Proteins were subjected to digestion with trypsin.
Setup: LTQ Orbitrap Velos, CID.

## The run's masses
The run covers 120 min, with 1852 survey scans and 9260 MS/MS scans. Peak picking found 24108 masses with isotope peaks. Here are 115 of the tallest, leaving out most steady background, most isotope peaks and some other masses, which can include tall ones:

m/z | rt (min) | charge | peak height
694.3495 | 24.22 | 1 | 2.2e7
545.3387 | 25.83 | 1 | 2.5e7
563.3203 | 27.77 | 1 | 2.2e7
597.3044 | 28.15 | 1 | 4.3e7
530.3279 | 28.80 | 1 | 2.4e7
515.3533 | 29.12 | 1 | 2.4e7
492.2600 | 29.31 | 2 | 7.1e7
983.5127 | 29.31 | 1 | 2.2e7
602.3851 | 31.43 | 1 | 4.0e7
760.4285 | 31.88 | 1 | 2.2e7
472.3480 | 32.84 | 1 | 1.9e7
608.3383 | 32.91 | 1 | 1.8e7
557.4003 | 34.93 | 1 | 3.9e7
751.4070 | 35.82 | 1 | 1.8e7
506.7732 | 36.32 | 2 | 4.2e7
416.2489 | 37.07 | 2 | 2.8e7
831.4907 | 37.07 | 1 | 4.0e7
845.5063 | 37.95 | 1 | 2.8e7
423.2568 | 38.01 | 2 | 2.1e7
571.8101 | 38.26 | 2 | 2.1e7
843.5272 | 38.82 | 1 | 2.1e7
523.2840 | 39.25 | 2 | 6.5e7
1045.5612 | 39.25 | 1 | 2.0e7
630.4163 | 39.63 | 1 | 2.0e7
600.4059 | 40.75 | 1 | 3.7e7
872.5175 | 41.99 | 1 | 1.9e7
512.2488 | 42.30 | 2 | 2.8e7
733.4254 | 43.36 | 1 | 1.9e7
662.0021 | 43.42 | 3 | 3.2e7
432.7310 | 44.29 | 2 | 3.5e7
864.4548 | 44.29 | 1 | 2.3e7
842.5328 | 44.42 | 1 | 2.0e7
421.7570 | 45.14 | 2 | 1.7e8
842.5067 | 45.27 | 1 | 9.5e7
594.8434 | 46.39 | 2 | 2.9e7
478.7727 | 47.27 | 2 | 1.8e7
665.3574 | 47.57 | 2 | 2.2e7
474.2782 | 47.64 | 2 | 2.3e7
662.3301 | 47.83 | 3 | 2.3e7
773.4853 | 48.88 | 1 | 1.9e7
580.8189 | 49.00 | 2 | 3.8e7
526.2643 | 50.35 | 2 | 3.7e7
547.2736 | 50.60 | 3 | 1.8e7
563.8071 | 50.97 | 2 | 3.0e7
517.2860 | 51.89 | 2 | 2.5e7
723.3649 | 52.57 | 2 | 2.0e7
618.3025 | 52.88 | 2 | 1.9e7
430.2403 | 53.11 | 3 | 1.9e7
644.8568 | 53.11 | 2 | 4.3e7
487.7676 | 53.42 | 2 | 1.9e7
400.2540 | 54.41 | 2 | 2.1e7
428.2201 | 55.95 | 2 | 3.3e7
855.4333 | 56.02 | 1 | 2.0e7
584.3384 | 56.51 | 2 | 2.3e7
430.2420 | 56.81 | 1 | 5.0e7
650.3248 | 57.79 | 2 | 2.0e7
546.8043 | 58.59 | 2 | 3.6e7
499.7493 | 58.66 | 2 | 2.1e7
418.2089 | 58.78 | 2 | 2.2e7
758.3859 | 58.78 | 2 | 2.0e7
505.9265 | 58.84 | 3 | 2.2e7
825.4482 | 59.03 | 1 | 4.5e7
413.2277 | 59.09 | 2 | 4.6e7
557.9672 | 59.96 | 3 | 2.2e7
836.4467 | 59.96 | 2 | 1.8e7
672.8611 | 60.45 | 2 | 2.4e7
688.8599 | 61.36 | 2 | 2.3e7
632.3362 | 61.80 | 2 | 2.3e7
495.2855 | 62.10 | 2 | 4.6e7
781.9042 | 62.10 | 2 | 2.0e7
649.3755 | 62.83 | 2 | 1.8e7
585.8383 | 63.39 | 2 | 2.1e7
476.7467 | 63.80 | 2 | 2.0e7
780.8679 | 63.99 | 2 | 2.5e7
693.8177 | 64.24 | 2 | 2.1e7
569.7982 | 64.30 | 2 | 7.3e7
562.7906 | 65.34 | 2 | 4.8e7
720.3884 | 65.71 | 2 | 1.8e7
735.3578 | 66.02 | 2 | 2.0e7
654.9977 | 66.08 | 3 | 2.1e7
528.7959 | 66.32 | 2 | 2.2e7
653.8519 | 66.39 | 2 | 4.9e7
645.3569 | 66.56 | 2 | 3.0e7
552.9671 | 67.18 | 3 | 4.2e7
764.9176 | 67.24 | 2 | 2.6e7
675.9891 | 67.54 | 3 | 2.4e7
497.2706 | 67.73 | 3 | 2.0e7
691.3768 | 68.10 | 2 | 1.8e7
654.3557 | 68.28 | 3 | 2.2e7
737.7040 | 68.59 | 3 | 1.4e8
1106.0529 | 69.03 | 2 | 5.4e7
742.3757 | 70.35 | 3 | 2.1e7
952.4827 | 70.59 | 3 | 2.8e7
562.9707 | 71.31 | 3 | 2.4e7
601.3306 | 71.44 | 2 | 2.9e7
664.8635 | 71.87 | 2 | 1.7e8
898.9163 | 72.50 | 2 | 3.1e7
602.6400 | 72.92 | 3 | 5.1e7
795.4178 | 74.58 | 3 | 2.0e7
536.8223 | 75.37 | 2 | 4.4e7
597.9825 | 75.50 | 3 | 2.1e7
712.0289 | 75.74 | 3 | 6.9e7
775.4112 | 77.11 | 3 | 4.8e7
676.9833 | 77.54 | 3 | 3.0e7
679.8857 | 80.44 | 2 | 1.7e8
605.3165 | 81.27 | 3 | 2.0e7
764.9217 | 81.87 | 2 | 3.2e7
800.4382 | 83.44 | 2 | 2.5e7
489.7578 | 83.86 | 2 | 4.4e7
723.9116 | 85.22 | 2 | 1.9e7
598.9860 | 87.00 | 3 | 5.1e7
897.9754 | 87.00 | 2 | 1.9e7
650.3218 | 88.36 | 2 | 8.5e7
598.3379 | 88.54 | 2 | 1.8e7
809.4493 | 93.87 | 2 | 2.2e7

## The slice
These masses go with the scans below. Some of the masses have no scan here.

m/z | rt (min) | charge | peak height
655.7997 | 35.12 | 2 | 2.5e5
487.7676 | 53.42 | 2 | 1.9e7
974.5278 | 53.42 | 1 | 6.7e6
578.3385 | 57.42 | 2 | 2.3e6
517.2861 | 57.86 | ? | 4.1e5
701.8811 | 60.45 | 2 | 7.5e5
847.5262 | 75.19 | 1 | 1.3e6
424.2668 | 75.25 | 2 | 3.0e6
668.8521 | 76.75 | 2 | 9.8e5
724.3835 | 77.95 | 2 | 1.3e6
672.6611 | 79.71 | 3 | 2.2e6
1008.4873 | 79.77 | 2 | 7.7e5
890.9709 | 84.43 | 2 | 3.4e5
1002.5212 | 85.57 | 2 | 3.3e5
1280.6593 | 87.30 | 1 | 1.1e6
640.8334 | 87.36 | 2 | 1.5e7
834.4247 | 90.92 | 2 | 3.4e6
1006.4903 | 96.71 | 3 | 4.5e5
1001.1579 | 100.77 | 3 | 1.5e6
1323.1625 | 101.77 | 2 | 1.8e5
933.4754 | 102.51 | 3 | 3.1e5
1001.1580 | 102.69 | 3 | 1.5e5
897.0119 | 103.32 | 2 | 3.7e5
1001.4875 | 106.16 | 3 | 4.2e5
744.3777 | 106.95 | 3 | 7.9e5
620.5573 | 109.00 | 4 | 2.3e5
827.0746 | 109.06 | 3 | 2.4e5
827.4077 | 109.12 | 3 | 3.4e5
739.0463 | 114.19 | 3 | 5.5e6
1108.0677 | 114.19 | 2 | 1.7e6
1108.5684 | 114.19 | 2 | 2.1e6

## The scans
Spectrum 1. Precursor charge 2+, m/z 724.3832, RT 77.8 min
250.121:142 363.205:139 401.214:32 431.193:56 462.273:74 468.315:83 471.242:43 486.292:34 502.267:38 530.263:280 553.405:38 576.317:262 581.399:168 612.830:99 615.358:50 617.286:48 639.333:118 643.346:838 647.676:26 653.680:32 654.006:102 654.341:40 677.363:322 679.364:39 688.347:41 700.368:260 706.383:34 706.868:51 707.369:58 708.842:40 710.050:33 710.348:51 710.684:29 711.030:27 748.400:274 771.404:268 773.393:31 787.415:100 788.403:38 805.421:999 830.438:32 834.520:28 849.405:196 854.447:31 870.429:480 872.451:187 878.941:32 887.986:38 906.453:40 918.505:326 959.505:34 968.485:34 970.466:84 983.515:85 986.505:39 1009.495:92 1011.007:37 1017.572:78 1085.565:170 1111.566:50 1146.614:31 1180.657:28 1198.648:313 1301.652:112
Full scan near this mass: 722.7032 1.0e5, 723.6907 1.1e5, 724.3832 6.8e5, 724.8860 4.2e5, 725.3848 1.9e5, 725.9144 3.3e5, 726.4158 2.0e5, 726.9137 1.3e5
Ion assignments: y2+ 250.121; y3+ 363.205; y4+ 462.273; y5+ 576.317; y6+ 677.363; y7+ 748.400; y8+ 805.421; y9+ 918.505; y10+ 1017.572; y11+ 1146.614; y12++ 639.333; b4+ 431.193; b5+ 530.263; b6+ 643.346; b7+ 700.368; b8+ 771.404; b9+ 872.451; b11+ 1085.565; b12+ 1198.648; b13+ 1301.652; y8-H2O+ 787.415; b9-H2O+ 854.447; b10-H2O+ 968.485; a5+ 502.267
Interpretation: AVMEVLGATNVLCK (prob. 99%)

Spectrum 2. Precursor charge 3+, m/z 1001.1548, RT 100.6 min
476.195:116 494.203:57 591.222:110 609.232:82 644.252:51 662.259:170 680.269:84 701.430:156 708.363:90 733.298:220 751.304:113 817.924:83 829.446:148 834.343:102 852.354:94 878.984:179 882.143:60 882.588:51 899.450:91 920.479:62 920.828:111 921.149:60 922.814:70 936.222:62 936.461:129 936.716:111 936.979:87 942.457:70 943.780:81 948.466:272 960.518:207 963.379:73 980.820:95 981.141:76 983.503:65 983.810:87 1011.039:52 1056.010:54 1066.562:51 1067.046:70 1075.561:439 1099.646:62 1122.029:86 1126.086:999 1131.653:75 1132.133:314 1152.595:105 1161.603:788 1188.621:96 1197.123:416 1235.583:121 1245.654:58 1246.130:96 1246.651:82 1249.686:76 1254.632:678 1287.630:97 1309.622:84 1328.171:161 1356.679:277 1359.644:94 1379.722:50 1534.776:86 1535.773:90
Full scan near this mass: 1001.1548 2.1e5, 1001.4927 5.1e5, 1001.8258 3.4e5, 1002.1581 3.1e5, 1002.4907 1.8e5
Ion assignments: y6+ 701.430; y10+ 1099.646; y15++ 829.446; y16++ 878.984; y17++ 960.518; y18++ 1011.039; y19++ 1075.561; y20++ 1126.086; y21++ 1161.603; y22++ 1197.123; y23++ 1254.632; y24++ 1328.171; y25++ 1356.679; y26+++ 948.466; b5+ 494.203; b6+ 609.232; b7+ 680.269; b8+ 751.304; b9+ 852.354; y19-H2O++ 1066.562; y19-NH3++ 1067.046; y21-H2O++ 1152.595; y23-NH3++ 1246.130; b5-H2O+ 476.195; b6-H2O+ 591.222; b7-H2O+ 662.259; b8-H2O+ 733.298; b9-H2O+ 834.343; b10-H2O+ 963.379
Interpretation: GTMGFDAATETYVDMIQAGIIDPTKVTR (prob. 90%)

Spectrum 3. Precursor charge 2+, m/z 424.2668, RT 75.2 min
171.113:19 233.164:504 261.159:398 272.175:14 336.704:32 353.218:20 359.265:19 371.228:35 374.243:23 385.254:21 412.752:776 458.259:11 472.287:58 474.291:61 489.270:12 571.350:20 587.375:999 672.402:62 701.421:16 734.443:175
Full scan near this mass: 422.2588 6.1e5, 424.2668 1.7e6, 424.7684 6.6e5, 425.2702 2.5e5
Ion assignments: y3+ 359.265; y4+ 474.291; y5+ 587.375; y6+ 734.443; b2+ 261.159; b3+ 374.243; b4+ 489.270; b6+ 701.421; a2+ 233.164
Interpretation: IFLDVLK (prob. 90%)

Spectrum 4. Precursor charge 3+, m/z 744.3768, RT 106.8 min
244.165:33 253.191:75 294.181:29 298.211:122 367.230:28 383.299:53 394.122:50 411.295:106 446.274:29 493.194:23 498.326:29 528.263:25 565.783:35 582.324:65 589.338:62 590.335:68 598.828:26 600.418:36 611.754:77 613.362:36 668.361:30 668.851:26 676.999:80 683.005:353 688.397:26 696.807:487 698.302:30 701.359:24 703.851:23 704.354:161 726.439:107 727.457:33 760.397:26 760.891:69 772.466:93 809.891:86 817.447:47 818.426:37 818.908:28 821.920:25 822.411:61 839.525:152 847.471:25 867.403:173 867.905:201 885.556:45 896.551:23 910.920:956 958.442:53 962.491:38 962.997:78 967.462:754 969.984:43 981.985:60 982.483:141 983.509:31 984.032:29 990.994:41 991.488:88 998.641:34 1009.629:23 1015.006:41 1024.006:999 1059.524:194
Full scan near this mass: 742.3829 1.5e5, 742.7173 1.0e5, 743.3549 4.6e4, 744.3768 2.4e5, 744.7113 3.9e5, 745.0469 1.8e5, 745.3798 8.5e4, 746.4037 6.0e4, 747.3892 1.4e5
Ion assignments: y2+ 294.181; y10++ 611.754; y12++ 696.807; y14++ 809.891; y15++ 867.403; y16++ 910.920; y17++ 967.462; y18++ 1024.006; y18+++ 683.005; y19++ 1059.524; b3+ 298.211; b4+ 411.295; b5+ 498.326; b7+ 726.439; b8+ 839.525; b9+ 896.551; b10+ 1009.629; y18-H2O++ 1015.006; a4+ 383.299; y15++ isotope 867.905
Interpretation: IAILSDILGIEDHLGDM[Oxidation]DFK (prob. 50%) or IAILSDILGLEDHLGDM[Oxidation]DFK (prob. 50%)

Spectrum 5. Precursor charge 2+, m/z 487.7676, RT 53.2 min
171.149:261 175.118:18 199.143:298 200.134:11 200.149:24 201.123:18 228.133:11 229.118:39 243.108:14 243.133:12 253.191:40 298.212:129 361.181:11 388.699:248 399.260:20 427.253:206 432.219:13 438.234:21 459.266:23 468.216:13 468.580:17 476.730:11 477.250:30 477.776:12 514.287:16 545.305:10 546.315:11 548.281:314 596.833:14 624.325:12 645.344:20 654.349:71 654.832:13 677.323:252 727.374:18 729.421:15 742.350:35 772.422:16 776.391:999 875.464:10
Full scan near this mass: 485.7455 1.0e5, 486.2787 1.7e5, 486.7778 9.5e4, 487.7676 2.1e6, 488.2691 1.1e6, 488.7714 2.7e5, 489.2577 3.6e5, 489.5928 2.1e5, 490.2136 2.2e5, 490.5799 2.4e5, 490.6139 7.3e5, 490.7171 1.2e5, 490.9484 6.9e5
Ion assignments: y1+ 175.118; y4+ 548.281; y5+ 677.323; y6+ 776.391; y6++ 388.699; y7+ 875.464; y7++ 438.234; b2+ 199.143; b3+ 298.212; b4+ 427.253; a2+ 171.149; a4+ 399.260; VE-CO internal 201.123; VE internal 229.118; b2+ isotope 200.149
Interpretation: VVVEPFER (prob. 99%)

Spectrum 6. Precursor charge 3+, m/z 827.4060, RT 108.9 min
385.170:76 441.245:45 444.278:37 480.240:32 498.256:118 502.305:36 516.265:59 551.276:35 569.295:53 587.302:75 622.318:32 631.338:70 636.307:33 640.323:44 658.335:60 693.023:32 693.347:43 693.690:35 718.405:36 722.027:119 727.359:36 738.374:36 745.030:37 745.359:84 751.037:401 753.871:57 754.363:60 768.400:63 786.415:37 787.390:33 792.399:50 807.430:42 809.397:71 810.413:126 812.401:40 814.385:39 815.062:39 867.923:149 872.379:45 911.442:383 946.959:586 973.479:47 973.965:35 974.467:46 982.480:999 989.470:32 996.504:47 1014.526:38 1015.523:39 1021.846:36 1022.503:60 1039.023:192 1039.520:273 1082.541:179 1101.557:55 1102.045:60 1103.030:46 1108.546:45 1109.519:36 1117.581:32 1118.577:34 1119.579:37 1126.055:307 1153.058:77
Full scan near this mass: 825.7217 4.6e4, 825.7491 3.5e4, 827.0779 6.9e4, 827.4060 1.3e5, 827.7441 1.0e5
Ion assignments: y5+ 631.338; y6+ 768.400; y7++ 441.245; y8+ 996.504; y12++ 753.871; y13++ 810.413; y14++ 867.923; y15++ 911.442; y16++ 946.959; y17++ 982.480; y18++ 1039.023; y19++ 1082.541; y19+++ 722.027; y20++ 1126.055; y20+++ 751.037; b5+ 516.265; b6+ 587.302; b7+ 658.335; b10+ 973.479; b18++ 989.470; b21++ 1153.058; y17-NH3++ 973.965; b4-H2O+ 385.170; b5-H2O+ 498.256; b6-H2O+ 569.295; b7-H2O+ 640.323; b8-H2O+ 727.359; y17-NH3++ isotope 974.467; y18++ isotope 1039.520
Interpretation: DLSSLAASDLHELMN[Deamidated]LHEVLDR via the M+1 peak (prob. 90%)

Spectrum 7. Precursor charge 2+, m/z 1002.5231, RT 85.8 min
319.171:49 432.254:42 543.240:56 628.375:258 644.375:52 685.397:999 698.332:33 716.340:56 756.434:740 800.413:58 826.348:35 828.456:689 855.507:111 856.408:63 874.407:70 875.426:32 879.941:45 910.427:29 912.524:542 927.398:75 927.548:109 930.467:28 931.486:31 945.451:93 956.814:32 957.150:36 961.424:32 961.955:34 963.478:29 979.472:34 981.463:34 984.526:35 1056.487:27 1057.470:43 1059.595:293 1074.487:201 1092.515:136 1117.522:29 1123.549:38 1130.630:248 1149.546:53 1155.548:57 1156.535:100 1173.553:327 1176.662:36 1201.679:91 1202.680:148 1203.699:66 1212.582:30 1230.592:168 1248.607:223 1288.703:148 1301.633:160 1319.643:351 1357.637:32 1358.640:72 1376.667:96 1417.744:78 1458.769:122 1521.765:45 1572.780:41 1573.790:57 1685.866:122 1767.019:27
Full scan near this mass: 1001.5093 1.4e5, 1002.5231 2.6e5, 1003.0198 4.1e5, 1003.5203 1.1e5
Ion assignments: y3+ 319.171; y4+ 432.254; y6+ 628.375; y7+ 685.397; y8+ 756.434; y9+ 855.507; y10+ 912.524; y11+ 1059.595; y12+ 1130.630; y13+ 1201.679; y14+ 1288.703; y15+ 1417.744; b7+ 716.340; b9+ 874.407; b10+ 945.451; b11+ 1092.515; b12+ 1149.546; b13+ 1248.607; b14+ 1319.643; b15+ 1376.667; b17+ 1572.780; b18+ 1685.866; b7-H2O+ 698.332; b9-H2O+ 856.408; b13-H2O+ 1230.592; b14-H2O+ 1301.633; b15-H2O+ 1358.640; b17+ isotope 1573.790
Interpretation: LSEGSLESAAFGVAGPVISGR (prob. 99%)

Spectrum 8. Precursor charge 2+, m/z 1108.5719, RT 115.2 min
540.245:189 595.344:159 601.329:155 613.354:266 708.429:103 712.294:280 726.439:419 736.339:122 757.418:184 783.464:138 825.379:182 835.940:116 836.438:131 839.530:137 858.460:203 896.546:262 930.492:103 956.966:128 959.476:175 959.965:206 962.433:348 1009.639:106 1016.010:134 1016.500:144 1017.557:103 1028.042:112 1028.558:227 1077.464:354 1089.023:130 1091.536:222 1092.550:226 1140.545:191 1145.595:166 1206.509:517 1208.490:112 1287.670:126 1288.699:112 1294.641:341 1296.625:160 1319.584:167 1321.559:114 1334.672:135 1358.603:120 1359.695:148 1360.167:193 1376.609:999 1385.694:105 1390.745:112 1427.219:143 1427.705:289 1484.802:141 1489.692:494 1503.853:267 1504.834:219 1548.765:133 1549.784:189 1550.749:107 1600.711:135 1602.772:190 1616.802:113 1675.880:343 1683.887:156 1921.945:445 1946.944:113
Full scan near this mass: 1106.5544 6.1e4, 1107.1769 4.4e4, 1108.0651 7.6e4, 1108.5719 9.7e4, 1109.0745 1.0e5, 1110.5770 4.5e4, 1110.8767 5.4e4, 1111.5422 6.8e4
Ion assignments: y4+ 540.245; y6+ 712.294; y7+ 825.379; y8+ 962.433; y9+ 1077.464; y10+ 1206.509; y11+ 1319.584; y12+ 1376.609; y13+ 1489.692; y14+ 1602.772; y17++ 959.476; y18++ 1016.010; b6+ 613.354; b7+ 726.439; b8+ 839.530; b9+ 896.546; b10+ 1009.639; b13+ 1390.745; b14+ 1503.853; b16+ 1675.880; b18+ 1921.945; y12-H2O+ 1358.603; y13-H2O++ 736.339; b6-H2O+ 595.344; b7-H2O+ 708.429
Interpretation: IAILSDILGIEDHLGDMDFK via the M+1 peak (prob. 50%) or IAILSDILGLEDHLGDMDFK via the M+1 peak (prob. 50%)

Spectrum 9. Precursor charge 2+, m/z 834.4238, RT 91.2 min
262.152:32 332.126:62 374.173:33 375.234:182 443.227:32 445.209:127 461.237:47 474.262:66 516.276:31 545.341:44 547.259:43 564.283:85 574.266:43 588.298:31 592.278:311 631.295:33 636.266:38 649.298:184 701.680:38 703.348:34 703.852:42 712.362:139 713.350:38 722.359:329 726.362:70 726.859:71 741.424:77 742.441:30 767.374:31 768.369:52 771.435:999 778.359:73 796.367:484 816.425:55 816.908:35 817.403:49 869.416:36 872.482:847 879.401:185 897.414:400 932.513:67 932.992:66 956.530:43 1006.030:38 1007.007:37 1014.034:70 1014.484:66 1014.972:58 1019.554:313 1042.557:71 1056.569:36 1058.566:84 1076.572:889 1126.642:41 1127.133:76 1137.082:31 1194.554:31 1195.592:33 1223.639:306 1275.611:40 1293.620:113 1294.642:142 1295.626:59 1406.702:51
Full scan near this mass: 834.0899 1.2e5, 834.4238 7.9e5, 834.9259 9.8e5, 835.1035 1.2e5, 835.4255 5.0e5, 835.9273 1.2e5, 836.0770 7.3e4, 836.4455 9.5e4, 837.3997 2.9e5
Ion assignments: y2+ 262.152; y3+ 375.234; y5+ 545.341; y7+ 771.435; y8+ 872.482; y9+ 1019.554; y10+ 1076.572; y11+ 1223.639; y13++ 712.362; b3+ 374.173; b4+ 445.209; b5+ 592.278; b6+ 649.298; b7+ 796.367; b8+ 897.414; b11+ 1194.554; b12+ 1293.620; b13+ 1406.702; y10-H2O+ 1058.566; y13-NH3++ 703.852; b5-H2O+ 574.266; b6-H2O+ 631.295; b7-H2O+ 778.359; b8-H2O+ 879.401; b12-H2O+ 1275.611; a5+ 564.283; a7+ 768.369; a8+ 869.416; MEA internal 332.126
Interpretation: LMEAFGFTPEAVLSR (prob. 99%)

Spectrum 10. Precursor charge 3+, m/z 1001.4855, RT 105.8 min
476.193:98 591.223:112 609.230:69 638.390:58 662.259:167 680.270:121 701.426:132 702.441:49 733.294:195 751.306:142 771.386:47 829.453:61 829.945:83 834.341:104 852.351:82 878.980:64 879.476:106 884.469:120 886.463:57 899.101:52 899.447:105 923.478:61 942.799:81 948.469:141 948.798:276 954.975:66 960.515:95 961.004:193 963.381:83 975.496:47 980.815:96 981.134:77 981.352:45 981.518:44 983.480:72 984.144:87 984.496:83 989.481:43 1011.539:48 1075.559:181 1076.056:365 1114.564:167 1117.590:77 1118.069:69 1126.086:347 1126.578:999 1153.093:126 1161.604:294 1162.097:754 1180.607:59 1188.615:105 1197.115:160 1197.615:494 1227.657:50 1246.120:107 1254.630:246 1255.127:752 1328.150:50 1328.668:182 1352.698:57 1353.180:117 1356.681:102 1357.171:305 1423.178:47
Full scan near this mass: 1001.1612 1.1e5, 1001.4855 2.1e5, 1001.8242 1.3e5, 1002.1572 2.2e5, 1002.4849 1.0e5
Against scan 2, this peptide measures about 0.99 Da heavier. Recurring here: scan 2's b6+, b7+, b8+, b9+ and y6+. Shifted by that mass, divided by the ion's charge: that scan's y15++ to 829.945, y16++ to 879.476, y17++ to 961.004, y18++ to 1011.539, y19++ to 1076.056.
Ion assignments: y6+ 701.426; y15++ 829.945; y16++ 879.476; y17++ 961.004; y18++ 1011.539; y19++ 1076.056; y20++ 1126.578; y21++ 1162.097; y22++ 1197.615; y23++ 1255.127; y24++ 1328.668; y25++ 1357.171; y26+++ 948.798; b6+ 609.230; b7+ 680.270; b8+ 751.306; b9+ 852.351; y20-NH3++ 1118.069; y21-H2O++ 1153.093; y22-H2O++ 1188.615; y23-H2O++ 1246.120; b5-H2O+ 476.193; b6-H2O+ 591.223; b7-H2O+ 662.259; b8-H2O+ 733.294; b9-H2O+ 834.341; b10-H2O+ 963.381
Interpretation: GTMGFDAATETYVDMIQ[Deamidated]AGIIDPTKVTR (prob. 75%)

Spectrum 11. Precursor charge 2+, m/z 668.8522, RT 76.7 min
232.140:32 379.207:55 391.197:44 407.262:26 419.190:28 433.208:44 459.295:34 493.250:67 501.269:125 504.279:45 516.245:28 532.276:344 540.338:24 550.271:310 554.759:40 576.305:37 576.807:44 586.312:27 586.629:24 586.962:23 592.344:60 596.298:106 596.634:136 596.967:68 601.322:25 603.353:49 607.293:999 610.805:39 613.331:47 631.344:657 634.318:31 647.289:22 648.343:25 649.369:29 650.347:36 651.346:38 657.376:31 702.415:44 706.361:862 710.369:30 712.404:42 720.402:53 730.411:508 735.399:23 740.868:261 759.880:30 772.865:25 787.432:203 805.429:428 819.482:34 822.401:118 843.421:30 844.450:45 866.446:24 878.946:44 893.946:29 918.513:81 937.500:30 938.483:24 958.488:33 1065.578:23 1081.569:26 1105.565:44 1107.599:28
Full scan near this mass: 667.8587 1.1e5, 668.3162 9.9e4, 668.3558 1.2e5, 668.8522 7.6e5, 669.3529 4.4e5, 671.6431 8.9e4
Ion assignments: y2+ 232.140; y3+ 379.207; y4+ 493.250; y5+ 550.271; y6+ 607.293; y7+ 706.361; y8+ 805.429; y9+ 918.513; y10+ 1065.578; b4+ 419.190; b5+ 532.276; b6+ 631.344; b7+ 730.411; b8+ 787.432; b9+ 844.450; b10+ 958.488; b11+ 1105.565; y12-NH3++ 610.805; b6-H2O+ 613.331; b7-H2O+ 712.404; a4+ 391.197; a5+ 504.279; a7+ 702.415; GDFL internal 433.208; FLVV internal 459.295
Interpretation: VGDFLVVGGNFGR (prob. 99%)

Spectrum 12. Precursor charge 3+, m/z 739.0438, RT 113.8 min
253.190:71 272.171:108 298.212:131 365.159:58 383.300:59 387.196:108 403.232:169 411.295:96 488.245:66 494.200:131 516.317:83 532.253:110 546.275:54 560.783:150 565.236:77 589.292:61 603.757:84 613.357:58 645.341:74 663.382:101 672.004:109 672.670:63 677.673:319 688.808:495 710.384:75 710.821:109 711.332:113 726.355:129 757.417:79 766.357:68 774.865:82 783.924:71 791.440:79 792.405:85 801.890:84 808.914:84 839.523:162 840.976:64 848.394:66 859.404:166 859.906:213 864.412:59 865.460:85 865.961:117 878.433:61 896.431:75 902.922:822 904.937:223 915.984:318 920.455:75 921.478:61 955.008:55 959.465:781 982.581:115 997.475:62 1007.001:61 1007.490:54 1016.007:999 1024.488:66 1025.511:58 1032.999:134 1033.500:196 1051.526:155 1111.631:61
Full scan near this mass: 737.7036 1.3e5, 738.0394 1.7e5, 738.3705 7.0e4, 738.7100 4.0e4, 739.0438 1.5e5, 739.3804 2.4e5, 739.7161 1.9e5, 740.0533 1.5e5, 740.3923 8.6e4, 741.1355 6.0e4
Ion assignments: y10++ 603.757; y12++ 688.808; y14++ 801.890; y15++ 859.404; y16++ 902.922; y17++ 959.465; y18++ 1016.007; y18+++ 677.673; y19++ 1051.526; b3+ 298.212; b4+ 411.295; b6+ 613.357; b8+ 839.523; y18-H2O++ 1007.001; y18-NH3++ 1007.490; a4+ 383.300; y15++ isotope 859.906
Interpretation: IAILSDILGIEDHLGDMDFK (prob. 45%) or IAILSDILGLEDHLGDMDFK (prob. 45%)

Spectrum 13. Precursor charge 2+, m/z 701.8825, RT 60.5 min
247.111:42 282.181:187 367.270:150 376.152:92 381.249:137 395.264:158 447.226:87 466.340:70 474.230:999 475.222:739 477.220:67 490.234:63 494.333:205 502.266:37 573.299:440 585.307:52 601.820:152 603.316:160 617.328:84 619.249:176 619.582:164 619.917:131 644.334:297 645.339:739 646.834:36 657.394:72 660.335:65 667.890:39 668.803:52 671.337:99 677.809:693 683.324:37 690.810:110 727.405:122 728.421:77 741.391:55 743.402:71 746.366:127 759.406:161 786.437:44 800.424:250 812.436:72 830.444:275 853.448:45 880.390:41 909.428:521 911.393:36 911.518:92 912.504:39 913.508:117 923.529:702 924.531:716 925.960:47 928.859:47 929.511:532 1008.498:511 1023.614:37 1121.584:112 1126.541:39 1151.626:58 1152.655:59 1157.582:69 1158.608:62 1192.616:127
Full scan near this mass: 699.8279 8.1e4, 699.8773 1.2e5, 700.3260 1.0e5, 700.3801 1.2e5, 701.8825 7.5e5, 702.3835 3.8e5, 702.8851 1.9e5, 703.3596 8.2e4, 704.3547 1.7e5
Ion assignments: y6+ 617.328; y7+ 746.366; y8+ 909.428; y9+ 1008.498; y10+ 1121.584; y11+ 1192.616; y12++ 645.339; b3+ 282.181; b4+ 395.264; b5+ 494.333; b6+ 657.394; b7+ 786.437; b11+ 1157.582; a4+ 367.270; a5+ 466.340; PAIV internal 381.249
Interpretation: IPAIVYENAGEVK (prob. 99%)

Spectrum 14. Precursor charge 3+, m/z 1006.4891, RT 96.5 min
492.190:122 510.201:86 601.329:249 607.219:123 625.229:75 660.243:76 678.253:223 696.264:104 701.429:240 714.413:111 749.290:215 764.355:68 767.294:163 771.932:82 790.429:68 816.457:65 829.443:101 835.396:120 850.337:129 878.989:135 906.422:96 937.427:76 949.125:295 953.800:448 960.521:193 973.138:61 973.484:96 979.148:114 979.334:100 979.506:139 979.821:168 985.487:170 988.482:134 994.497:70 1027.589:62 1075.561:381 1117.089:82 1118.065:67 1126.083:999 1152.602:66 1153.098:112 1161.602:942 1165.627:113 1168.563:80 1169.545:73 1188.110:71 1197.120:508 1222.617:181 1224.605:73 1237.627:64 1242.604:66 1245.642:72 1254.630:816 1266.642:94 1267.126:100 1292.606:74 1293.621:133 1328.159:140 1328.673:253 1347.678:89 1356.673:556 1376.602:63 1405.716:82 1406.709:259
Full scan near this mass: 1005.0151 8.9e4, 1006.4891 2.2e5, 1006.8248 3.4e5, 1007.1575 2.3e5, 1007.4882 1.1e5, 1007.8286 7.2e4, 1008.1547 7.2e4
Compared with scan 2, the neutral mass is about 16.00 Da heavier. Shared peaks include scan 2's y17++, y19++, y20++, y21++, y22++, y23++, y24++ and y25++. Shifted by that mass, divided by the ion's charge: that scan's b5+ to 510.201, b6+ to 625.229, b7+ to 696.264, b8+ to 767.294, y26+++ to 953.800.
Ion assignments: y6+ 701.429; y7+ 816.457; y14++ 771.932; y15++ 829.443; y16++ 878.989; y17++ 960.521; y19++ 1075.561; y20++ 1126.083; y21++ 1161.602; y22++ 1197.120; y23++ 1254.630; y24++ 1328.159; y25++ 1356.673; y26+++ 953.800; b5+ 510.201; b6+ 625.229; b7+ 696.264; b8+ 767.294; y20-H2O++ 1117.089; y21-H2O++ 1152.602; y21-NH3++ 1153.098; y22-H2O++ 1188.110; y23-H2O++ 1245.642; y25-H2O++ 1347.678; b5-H2O+ 492.190; b6-H2O+ 607.219; b7-H2O+ 678.253; b8-H2O+ 749.290; b9-H2O+ 850.337
Interpretation: GTM[Oxidation]GFDAATETYVDMIQAGIIDPTKVTR (prob. 90%)

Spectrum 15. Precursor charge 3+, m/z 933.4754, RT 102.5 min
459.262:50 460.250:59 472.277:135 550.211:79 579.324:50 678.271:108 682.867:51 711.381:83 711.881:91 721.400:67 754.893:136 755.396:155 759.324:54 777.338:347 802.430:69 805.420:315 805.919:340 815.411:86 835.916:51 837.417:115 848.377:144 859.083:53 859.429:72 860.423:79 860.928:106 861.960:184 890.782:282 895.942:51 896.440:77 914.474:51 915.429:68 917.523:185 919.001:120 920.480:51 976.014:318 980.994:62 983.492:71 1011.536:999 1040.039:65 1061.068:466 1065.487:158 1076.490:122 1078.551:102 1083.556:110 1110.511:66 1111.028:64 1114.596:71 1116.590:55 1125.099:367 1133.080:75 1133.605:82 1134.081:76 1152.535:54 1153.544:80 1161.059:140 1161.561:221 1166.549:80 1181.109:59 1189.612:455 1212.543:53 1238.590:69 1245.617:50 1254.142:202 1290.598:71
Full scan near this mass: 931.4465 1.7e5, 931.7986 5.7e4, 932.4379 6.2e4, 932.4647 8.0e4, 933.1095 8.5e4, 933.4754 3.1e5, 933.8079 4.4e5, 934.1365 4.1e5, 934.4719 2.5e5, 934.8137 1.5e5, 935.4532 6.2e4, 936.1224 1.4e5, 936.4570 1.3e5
Ion assignments: y5+ 579.324; y7+ 721.400; y9+ 917.523; y9++ 459.262; y13++ 682.867; y14++ 711.381; y15++ 754.893; y16++ 805.420; y17++ 861.960; y19++ 976.014; y20++ 1011.536; y21++ 1061.068; y22++ 1125.099; y23++ 1189.612; y24++ 1254.142; y25+++ 890.782; b5+ 550.211; b6+ 678.271; b7+ 777.338; b8+ 848.377; b10+ 1076.490; y22-NH3++ 1116.590; y23-NH3++ 1181.109; y24-NH3++ 1245.617; b7-H2O+ 759.324; y14++ isotope 711.881; y15++ isotope 755.396; y16++ isotope 805.919
Interpretation: GAYEEQVADLITSGGFDKPVAAFISGR (prob. 90%)

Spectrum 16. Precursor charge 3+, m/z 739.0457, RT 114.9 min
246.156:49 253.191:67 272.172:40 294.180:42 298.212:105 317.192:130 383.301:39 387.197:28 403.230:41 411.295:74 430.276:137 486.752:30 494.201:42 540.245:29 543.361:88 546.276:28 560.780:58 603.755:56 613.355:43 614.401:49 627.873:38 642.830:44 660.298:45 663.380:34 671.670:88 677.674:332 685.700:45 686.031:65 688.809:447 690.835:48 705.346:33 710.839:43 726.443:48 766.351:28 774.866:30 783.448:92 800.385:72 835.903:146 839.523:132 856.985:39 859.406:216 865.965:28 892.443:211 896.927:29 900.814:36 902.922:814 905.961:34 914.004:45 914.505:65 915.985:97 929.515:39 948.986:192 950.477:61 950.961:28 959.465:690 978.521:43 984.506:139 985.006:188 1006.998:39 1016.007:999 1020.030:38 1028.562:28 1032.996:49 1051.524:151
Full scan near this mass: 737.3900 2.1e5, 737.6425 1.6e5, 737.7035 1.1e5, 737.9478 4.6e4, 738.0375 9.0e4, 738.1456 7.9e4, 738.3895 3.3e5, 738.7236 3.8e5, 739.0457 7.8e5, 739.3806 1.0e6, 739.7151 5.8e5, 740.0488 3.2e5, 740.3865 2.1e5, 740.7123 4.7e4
Ion assignments: y2+ 294.180; y4+ 540.245; y10++ 603.755; y11++ 660.298; y12++ 688.809; y15++ 859.406; y16++ 902.922; y17++ 959.465; y18++ 1016.007; y18+++ 677.674; y19++ 1051.524; b3+ 298.212; b4+ 411.295; b6+ 613.355; b7+ 726.443; b8+ 839.523; y18-H2O++ 1006.998; a4+ 383.301
Interpretation: IAILSDILGIEDHLGDMDFK (prob. 50%) or IAILSDILGLEDHLGDMDFK (prob. 50%)

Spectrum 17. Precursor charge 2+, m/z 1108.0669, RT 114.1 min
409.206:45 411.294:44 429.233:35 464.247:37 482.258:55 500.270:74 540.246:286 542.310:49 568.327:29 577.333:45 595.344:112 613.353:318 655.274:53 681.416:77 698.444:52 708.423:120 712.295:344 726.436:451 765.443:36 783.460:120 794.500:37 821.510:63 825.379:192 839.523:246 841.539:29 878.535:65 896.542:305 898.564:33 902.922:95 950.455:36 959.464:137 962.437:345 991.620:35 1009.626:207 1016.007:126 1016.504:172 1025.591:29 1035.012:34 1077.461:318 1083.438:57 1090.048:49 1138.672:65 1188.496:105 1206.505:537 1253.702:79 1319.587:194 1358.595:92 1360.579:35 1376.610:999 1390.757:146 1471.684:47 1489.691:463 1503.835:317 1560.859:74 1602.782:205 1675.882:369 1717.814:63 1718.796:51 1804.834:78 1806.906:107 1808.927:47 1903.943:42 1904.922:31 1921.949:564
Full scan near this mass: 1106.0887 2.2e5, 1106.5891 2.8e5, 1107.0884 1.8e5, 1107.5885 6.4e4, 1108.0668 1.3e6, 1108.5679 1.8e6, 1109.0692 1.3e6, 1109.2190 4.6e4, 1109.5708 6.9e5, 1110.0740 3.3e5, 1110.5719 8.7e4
Ion assignments: y3+ 409.206; y4+ 540.246; y5+ 655.274; y6+ 712.295; y7+ 825.379; y8+ 962.437; y9+ 1077.461; y10+ 1206.505; y11+ 1319.587; y12+ 1376.610; y13+ 1489.691; y14+ 1602.782; y15+ 1717.814; y16+ 1804.834; y16++ 902.922; y17++ 959.464; y18++ 1016.007; b4+ 411.294; b6+ 613.353; b7+ 726.436; b8+ 839.523; b9+ 896.542; b10+ 1009.626; b11+ 1138.672; b12+ 1253.702; b13+ 1390.757; b14+ 1503.835; b15+ 1560.859; b16+ 1675.882; b18+ 1921.949; b19++ 1035.012; y10-H2O+ 1188.496; y12-H2O+ 1358.595; y13-H2O+ 1471.684; y17-H2O++ 950.455; b6-H2O+ 595.344; b7-H2O+ 708.423; b8-H2O+ 821.510; b9-H2O+ 878.535; b10-H2O+ 991.620; b18-H2O+ 1903.943; a7+ 698.444; ILSD internal 429.233; y18++ isotope 1016.504
Interpretation: IAILSDILGIEDHLGDMDFK (prob. 50%) or IAILSDILGLEDHLGDMDFK (prob. 50%)

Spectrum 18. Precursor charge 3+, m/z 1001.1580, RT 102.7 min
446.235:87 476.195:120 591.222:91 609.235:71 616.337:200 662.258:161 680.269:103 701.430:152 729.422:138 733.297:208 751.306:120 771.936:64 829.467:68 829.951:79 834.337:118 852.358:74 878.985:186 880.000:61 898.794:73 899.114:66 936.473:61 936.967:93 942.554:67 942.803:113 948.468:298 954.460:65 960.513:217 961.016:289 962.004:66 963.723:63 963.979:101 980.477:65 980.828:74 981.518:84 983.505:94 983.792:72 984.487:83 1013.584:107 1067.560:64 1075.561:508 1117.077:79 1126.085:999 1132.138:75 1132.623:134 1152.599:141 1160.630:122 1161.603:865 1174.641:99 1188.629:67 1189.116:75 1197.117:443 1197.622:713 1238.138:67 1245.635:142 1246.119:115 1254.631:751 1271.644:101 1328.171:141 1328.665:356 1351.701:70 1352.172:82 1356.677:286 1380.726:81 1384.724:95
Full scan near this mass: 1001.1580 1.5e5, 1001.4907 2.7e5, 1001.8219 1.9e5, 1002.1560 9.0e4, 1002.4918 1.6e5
Same precursor as scan 2, but 2 min later. The peaks in common include scan 2's y19++, y20++, y21++, y22++, y23++, y24++, y25++ and y26+++.
Ion assignments: y6+ 701.430; y14++ 771.936; y16++ 878.985; y17++ 960.513; y19++ 1075.561; y20++ 1126.085; y21++ 1161.603; y22++ 1197.117; y23++ 1254.631; y24++ 1328.171; y25++ 1356.677; y26+++ 948.468; b6+ 609.235; b7+ 680.269; b8+ 751.306; b9+ 852.358; y20-H2O++ 1117.077; y21-H2O++ 1152.599; y23-H2O++ 1245.635; y23-NH3++ 1246.119; b5-H2O+ 476.195; b6-H2O+ 591.222; b7-H2O+ 662.258; b8-H2O+ 733.297; b9-H2O+ 834.337; y17++ isotope 961.016; y22++ isotope 1197.622; y24++ isotope 1328.665
Interpretation: GTMGFDAATETYVDMIQAGIIDPTKVTR (prob. 90%)

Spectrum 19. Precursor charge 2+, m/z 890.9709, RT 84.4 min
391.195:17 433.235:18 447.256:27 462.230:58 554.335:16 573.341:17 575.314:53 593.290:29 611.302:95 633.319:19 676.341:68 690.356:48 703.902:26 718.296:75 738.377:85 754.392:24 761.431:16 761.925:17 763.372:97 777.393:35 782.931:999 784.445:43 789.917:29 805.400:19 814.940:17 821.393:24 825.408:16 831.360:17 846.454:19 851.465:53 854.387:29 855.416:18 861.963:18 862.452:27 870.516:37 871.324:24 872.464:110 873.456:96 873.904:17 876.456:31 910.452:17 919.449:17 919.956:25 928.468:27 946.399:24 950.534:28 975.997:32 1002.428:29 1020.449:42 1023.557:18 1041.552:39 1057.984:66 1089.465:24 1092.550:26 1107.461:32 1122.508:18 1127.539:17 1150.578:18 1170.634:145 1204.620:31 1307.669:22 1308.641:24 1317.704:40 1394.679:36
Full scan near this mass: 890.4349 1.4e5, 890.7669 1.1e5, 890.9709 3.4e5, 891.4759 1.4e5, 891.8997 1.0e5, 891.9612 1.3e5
Ion assignments: no assignments
Interpretation: unknown

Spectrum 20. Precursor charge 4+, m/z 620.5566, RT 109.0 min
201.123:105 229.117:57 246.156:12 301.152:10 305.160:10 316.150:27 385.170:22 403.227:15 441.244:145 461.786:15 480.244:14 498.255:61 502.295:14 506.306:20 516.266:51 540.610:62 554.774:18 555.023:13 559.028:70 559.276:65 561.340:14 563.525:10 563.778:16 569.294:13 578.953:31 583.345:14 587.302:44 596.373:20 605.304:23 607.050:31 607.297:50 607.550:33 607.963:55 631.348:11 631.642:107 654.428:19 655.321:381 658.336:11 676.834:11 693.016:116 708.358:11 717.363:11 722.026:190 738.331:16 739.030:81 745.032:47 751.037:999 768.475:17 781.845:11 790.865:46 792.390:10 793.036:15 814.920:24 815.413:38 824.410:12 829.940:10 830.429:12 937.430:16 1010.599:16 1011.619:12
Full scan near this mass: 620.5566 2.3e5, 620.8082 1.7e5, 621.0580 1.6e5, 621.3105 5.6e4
Ion assignments: y3+ 403.227; y4+ 502.295; y7++ 441.244; y13+++ 540.610; y14+++ 578.953; y15+++ 607.963; y16+++ 631.642; y17+++ 655.321; y18+++ 693.016; y19+++ 722.026; y20+++ 751.037; y20++++ 563.525; b2+ 229.117; b3+ 316.150; b5+ 516.266; b6+ 587.302; b7+ 658.336; b13++ 676.834; b4-H2O+ 385.170; b5-H2O+ 498.255; b6-H2O+ 569.294; b15-H2O++ 790.865; a2+ 201.123; y20++++ isotope 563.778
Interpretation: DLSSLAASDLHELMN[Deamidated]LHEVLDR (prob. 90%)

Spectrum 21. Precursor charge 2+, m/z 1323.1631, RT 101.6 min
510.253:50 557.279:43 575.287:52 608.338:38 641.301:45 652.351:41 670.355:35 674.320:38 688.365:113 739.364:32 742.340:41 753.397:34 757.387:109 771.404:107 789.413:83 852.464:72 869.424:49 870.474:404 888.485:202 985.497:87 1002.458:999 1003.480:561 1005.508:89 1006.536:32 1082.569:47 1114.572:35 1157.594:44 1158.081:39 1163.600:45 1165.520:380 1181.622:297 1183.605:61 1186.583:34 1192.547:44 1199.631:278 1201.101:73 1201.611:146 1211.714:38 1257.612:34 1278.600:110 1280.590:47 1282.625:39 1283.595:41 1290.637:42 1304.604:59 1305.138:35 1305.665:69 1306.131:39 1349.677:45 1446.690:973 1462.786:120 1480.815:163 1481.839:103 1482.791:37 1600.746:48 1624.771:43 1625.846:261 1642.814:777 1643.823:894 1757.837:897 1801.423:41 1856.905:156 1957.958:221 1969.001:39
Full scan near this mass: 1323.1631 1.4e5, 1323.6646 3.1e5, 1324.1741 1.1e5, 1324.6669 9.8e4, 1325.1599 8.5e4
Ion assignments: y4+ 510.253; y5+ 641.301; y6+ 742.340; y8+ 1002.458; y9+ 1165.520; y10+ 1278.600; y12+ 1446.690; y14+ 1642.814; y15+ 1757.837; y16+ 1856.905; y17+ 1957.958; y21++ 1157.594; y22++ 1201.101; b6+ 575.287; b7+ 688.365; b8+ 789.413; b9+ 888.485; b12+ 1199.631; b15+ 1480.815; b6-H2O+ 557.279; b7-H2O+ 670.355; b8-H2O+ 771.404; b9-H2O+ 870.474; b10-H2O+ 985.497; b12-H2O+ 1181.622; b15-H2O+ 1462.786; b16-H2O+ 1625.846; y22++ isotope 1201.611; y14+ isotope 1643.823
Interpretation: MLSSGVLTVDPVPALYPYTMTFKD (prob. 99%)

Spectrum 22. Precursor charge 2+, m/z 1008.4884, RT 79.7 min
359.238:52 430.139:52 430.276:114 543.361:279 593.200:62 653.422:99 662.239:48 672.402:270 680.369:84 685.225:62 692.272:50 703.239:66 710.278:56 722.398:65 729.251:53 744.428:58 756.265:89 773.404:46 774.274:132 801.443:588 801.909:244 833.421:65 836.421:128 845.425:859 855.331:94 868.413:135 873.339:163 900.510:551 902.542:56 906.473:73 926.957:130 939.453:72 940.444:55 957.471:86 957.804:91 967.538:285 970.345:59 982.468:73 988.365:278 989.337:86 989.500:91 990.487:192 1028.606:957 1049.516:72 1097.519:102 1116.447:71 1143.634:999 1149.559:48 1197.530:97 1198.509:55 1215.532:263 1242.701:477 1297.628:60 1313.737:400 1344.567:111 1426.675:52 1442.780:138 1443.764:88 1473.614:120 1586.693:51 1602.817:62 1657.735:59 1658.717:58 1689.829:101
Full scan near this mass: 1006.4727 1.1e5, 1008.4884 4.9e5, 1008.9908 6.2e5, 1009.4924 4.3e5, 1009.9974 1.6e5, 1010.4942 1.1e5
Ion assignments: y3+ 359.238; y4+ 430.276; y5+ 543.361; y6+ 672.402; y7+ 801.443; y8+ 900.510; y9+ 1028.606; y10+ 1143.634; y11+ 1242.701; y12+ 1313.737; y13+ 1442.780; y14++ 773.404; y15+ 1602.817; y15++ 801.909; y16+ 1689.829; y16++ 845.425; y17++ 926.957; b6+ 703.239; b7+ 774.274; b8+ 873.339; b9+ 988.365; b11+ 1215.532; b12+ 1344.567; b13+ 1473.614; b14+ 1586.693; b15+ 1657.735; y16-H2O++ 836.421; b6-H2O+ 685.225; b7-H2O+ 756.265; b8-H2O+ 855.331; b11-H2O+ 1197.530; b11-NH3+ 1198.509
Interpretation: YYSGCEAVDKVEELAIAR (prob. 99%)

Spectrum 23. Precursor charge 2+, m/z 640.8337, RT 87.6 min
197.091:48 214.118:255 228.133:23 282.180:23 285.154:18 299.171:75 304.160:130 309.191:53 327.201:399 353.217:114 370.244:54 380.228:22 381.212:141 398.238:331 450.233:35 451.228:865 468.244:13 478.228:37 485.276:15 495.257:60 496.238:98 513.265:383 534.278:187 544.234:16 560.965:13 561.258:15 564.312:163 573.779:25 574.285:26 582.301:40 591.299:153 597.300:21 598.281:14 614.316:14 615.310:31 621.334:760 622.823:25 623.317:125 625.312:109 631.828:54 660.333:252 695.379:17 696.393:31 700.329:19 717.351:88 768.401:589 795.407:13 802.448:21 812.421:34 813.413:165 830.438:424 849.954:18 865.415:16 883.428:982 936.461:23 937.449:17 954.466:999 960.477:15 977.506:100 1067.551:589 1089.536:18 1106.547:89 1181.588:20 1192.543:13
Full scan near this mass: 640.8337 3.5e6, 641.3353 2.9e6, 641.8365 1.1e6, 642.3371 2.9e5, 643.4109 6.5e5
Ion assignments: y2+ 304.160; y3+ 451.228; y4+ 564.312; y5+ 621.334; y6+ 768.401; y7+ 883.428; y8+ 954.466; y9+ 1067.551; y9++ 534.278; y10+ 1181.588; y10++ 591.299; b2+ 214.118; b3+ 327.201; b4+ 398.238; b5+ 513.265; b6+ 660.333; b7+ 717.351; b8+ 830.438; b9+ 977.506; b10+ 1106.547; y7-H2O+ 865.415; y8-H2O+ 936.461; b2-NH3+ 197.091; b3-H2O+ 309.191; b4-H2O+ 380.228; b4-NH3+ 381.212; b5-H2O+ 495.257; b5-NH3+ 496.238; b7-NH3+ 700.329; b8-H2O+ 812.421; b8-NH3+ 813.413; b9-NH3+ 960.477; a4+ 370.244; a8+ 802.448; p-H2O++ 631.828; NL internal 228.133; NLA internal 299.171
Interpretation: VNLADFGIFER (prob. 99%)

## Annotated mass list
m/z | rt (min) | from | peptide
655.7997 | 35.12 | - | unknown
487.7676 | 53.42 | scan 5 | VVVEPFER
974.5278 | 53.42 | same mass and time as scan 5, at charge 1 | VVVEPFER
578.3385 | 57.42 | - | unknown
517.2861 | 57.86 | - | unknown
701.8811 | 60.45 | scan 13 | IPAIVYENAGEVK
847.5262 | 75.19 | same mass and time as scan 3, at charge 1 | IFLDVLK
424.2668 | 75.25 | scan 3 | IFLDVLK
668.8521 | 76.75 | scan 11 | VGDFLVVGGNFGR
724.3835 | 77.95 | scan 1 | AVMEVLGATNVLCK
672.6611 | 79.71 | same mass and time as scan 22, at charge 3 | YYSGCEAVDKVEELAIAR
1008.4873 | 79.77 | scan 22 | YYSGCEAVDKVEELAIAR
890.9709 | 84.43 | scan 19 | unknown
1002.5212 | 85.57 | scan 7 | LSEGSLESAAFGVAGPVISGR
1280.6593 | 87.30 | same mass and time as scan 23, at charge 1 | VNLADFGIFER
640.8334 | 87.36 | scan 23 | VNLADFGIFER
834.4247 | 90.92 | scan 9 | LMEAFGFTPEAVLSR
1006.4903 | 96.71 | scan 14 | GTM[Oxidation]GFDAATETYVDMIQAGIIDPTKVTR
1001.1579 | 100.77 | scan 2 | GTMGFDAATETYVDMIQAGIIDPTKVTR
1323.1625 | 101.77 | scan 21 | MLSSGVLTVDPVPALYPYTMTFKD
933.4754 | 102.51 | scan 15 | GAYEEQVADLITSGGFDKPVAAFISGR
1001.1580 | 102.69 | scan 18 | GTMGFDAATETYVDMIQAGIIDPTKVTR
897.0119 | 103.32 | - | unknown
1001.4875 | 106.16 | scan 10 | GTMGFDAATETYVDMIQ[Deamidated]AGIIDPTKVTR (uncertain)
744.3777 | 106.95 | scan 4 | IAILSDILGIEDHLGDM[Oxidation]DFK (I or L uncertain)
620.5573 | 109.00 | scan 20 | DLSSLAASDLHELMN[Deamidated]LHEVLDR
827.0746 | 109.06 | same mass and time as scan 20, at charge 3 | DLSSLAASDLHELMN[Deamidated]LHEVLDR
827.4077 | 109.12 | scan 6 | DLSSLAASDLHELMN[Deamidated]LHEVLDR via the M+1 peak
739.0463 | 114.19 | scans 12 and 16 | IAILSDILGIEDHLGDMDFK (I or L uncertain)
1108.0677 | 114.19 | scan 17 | IAILSDILGIEDHLGDMDFK (I or L uncertain)
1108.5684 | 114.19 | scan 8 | IAILSDILGIEDHLGDMDFK via the M+1 peak (I or L uncertain)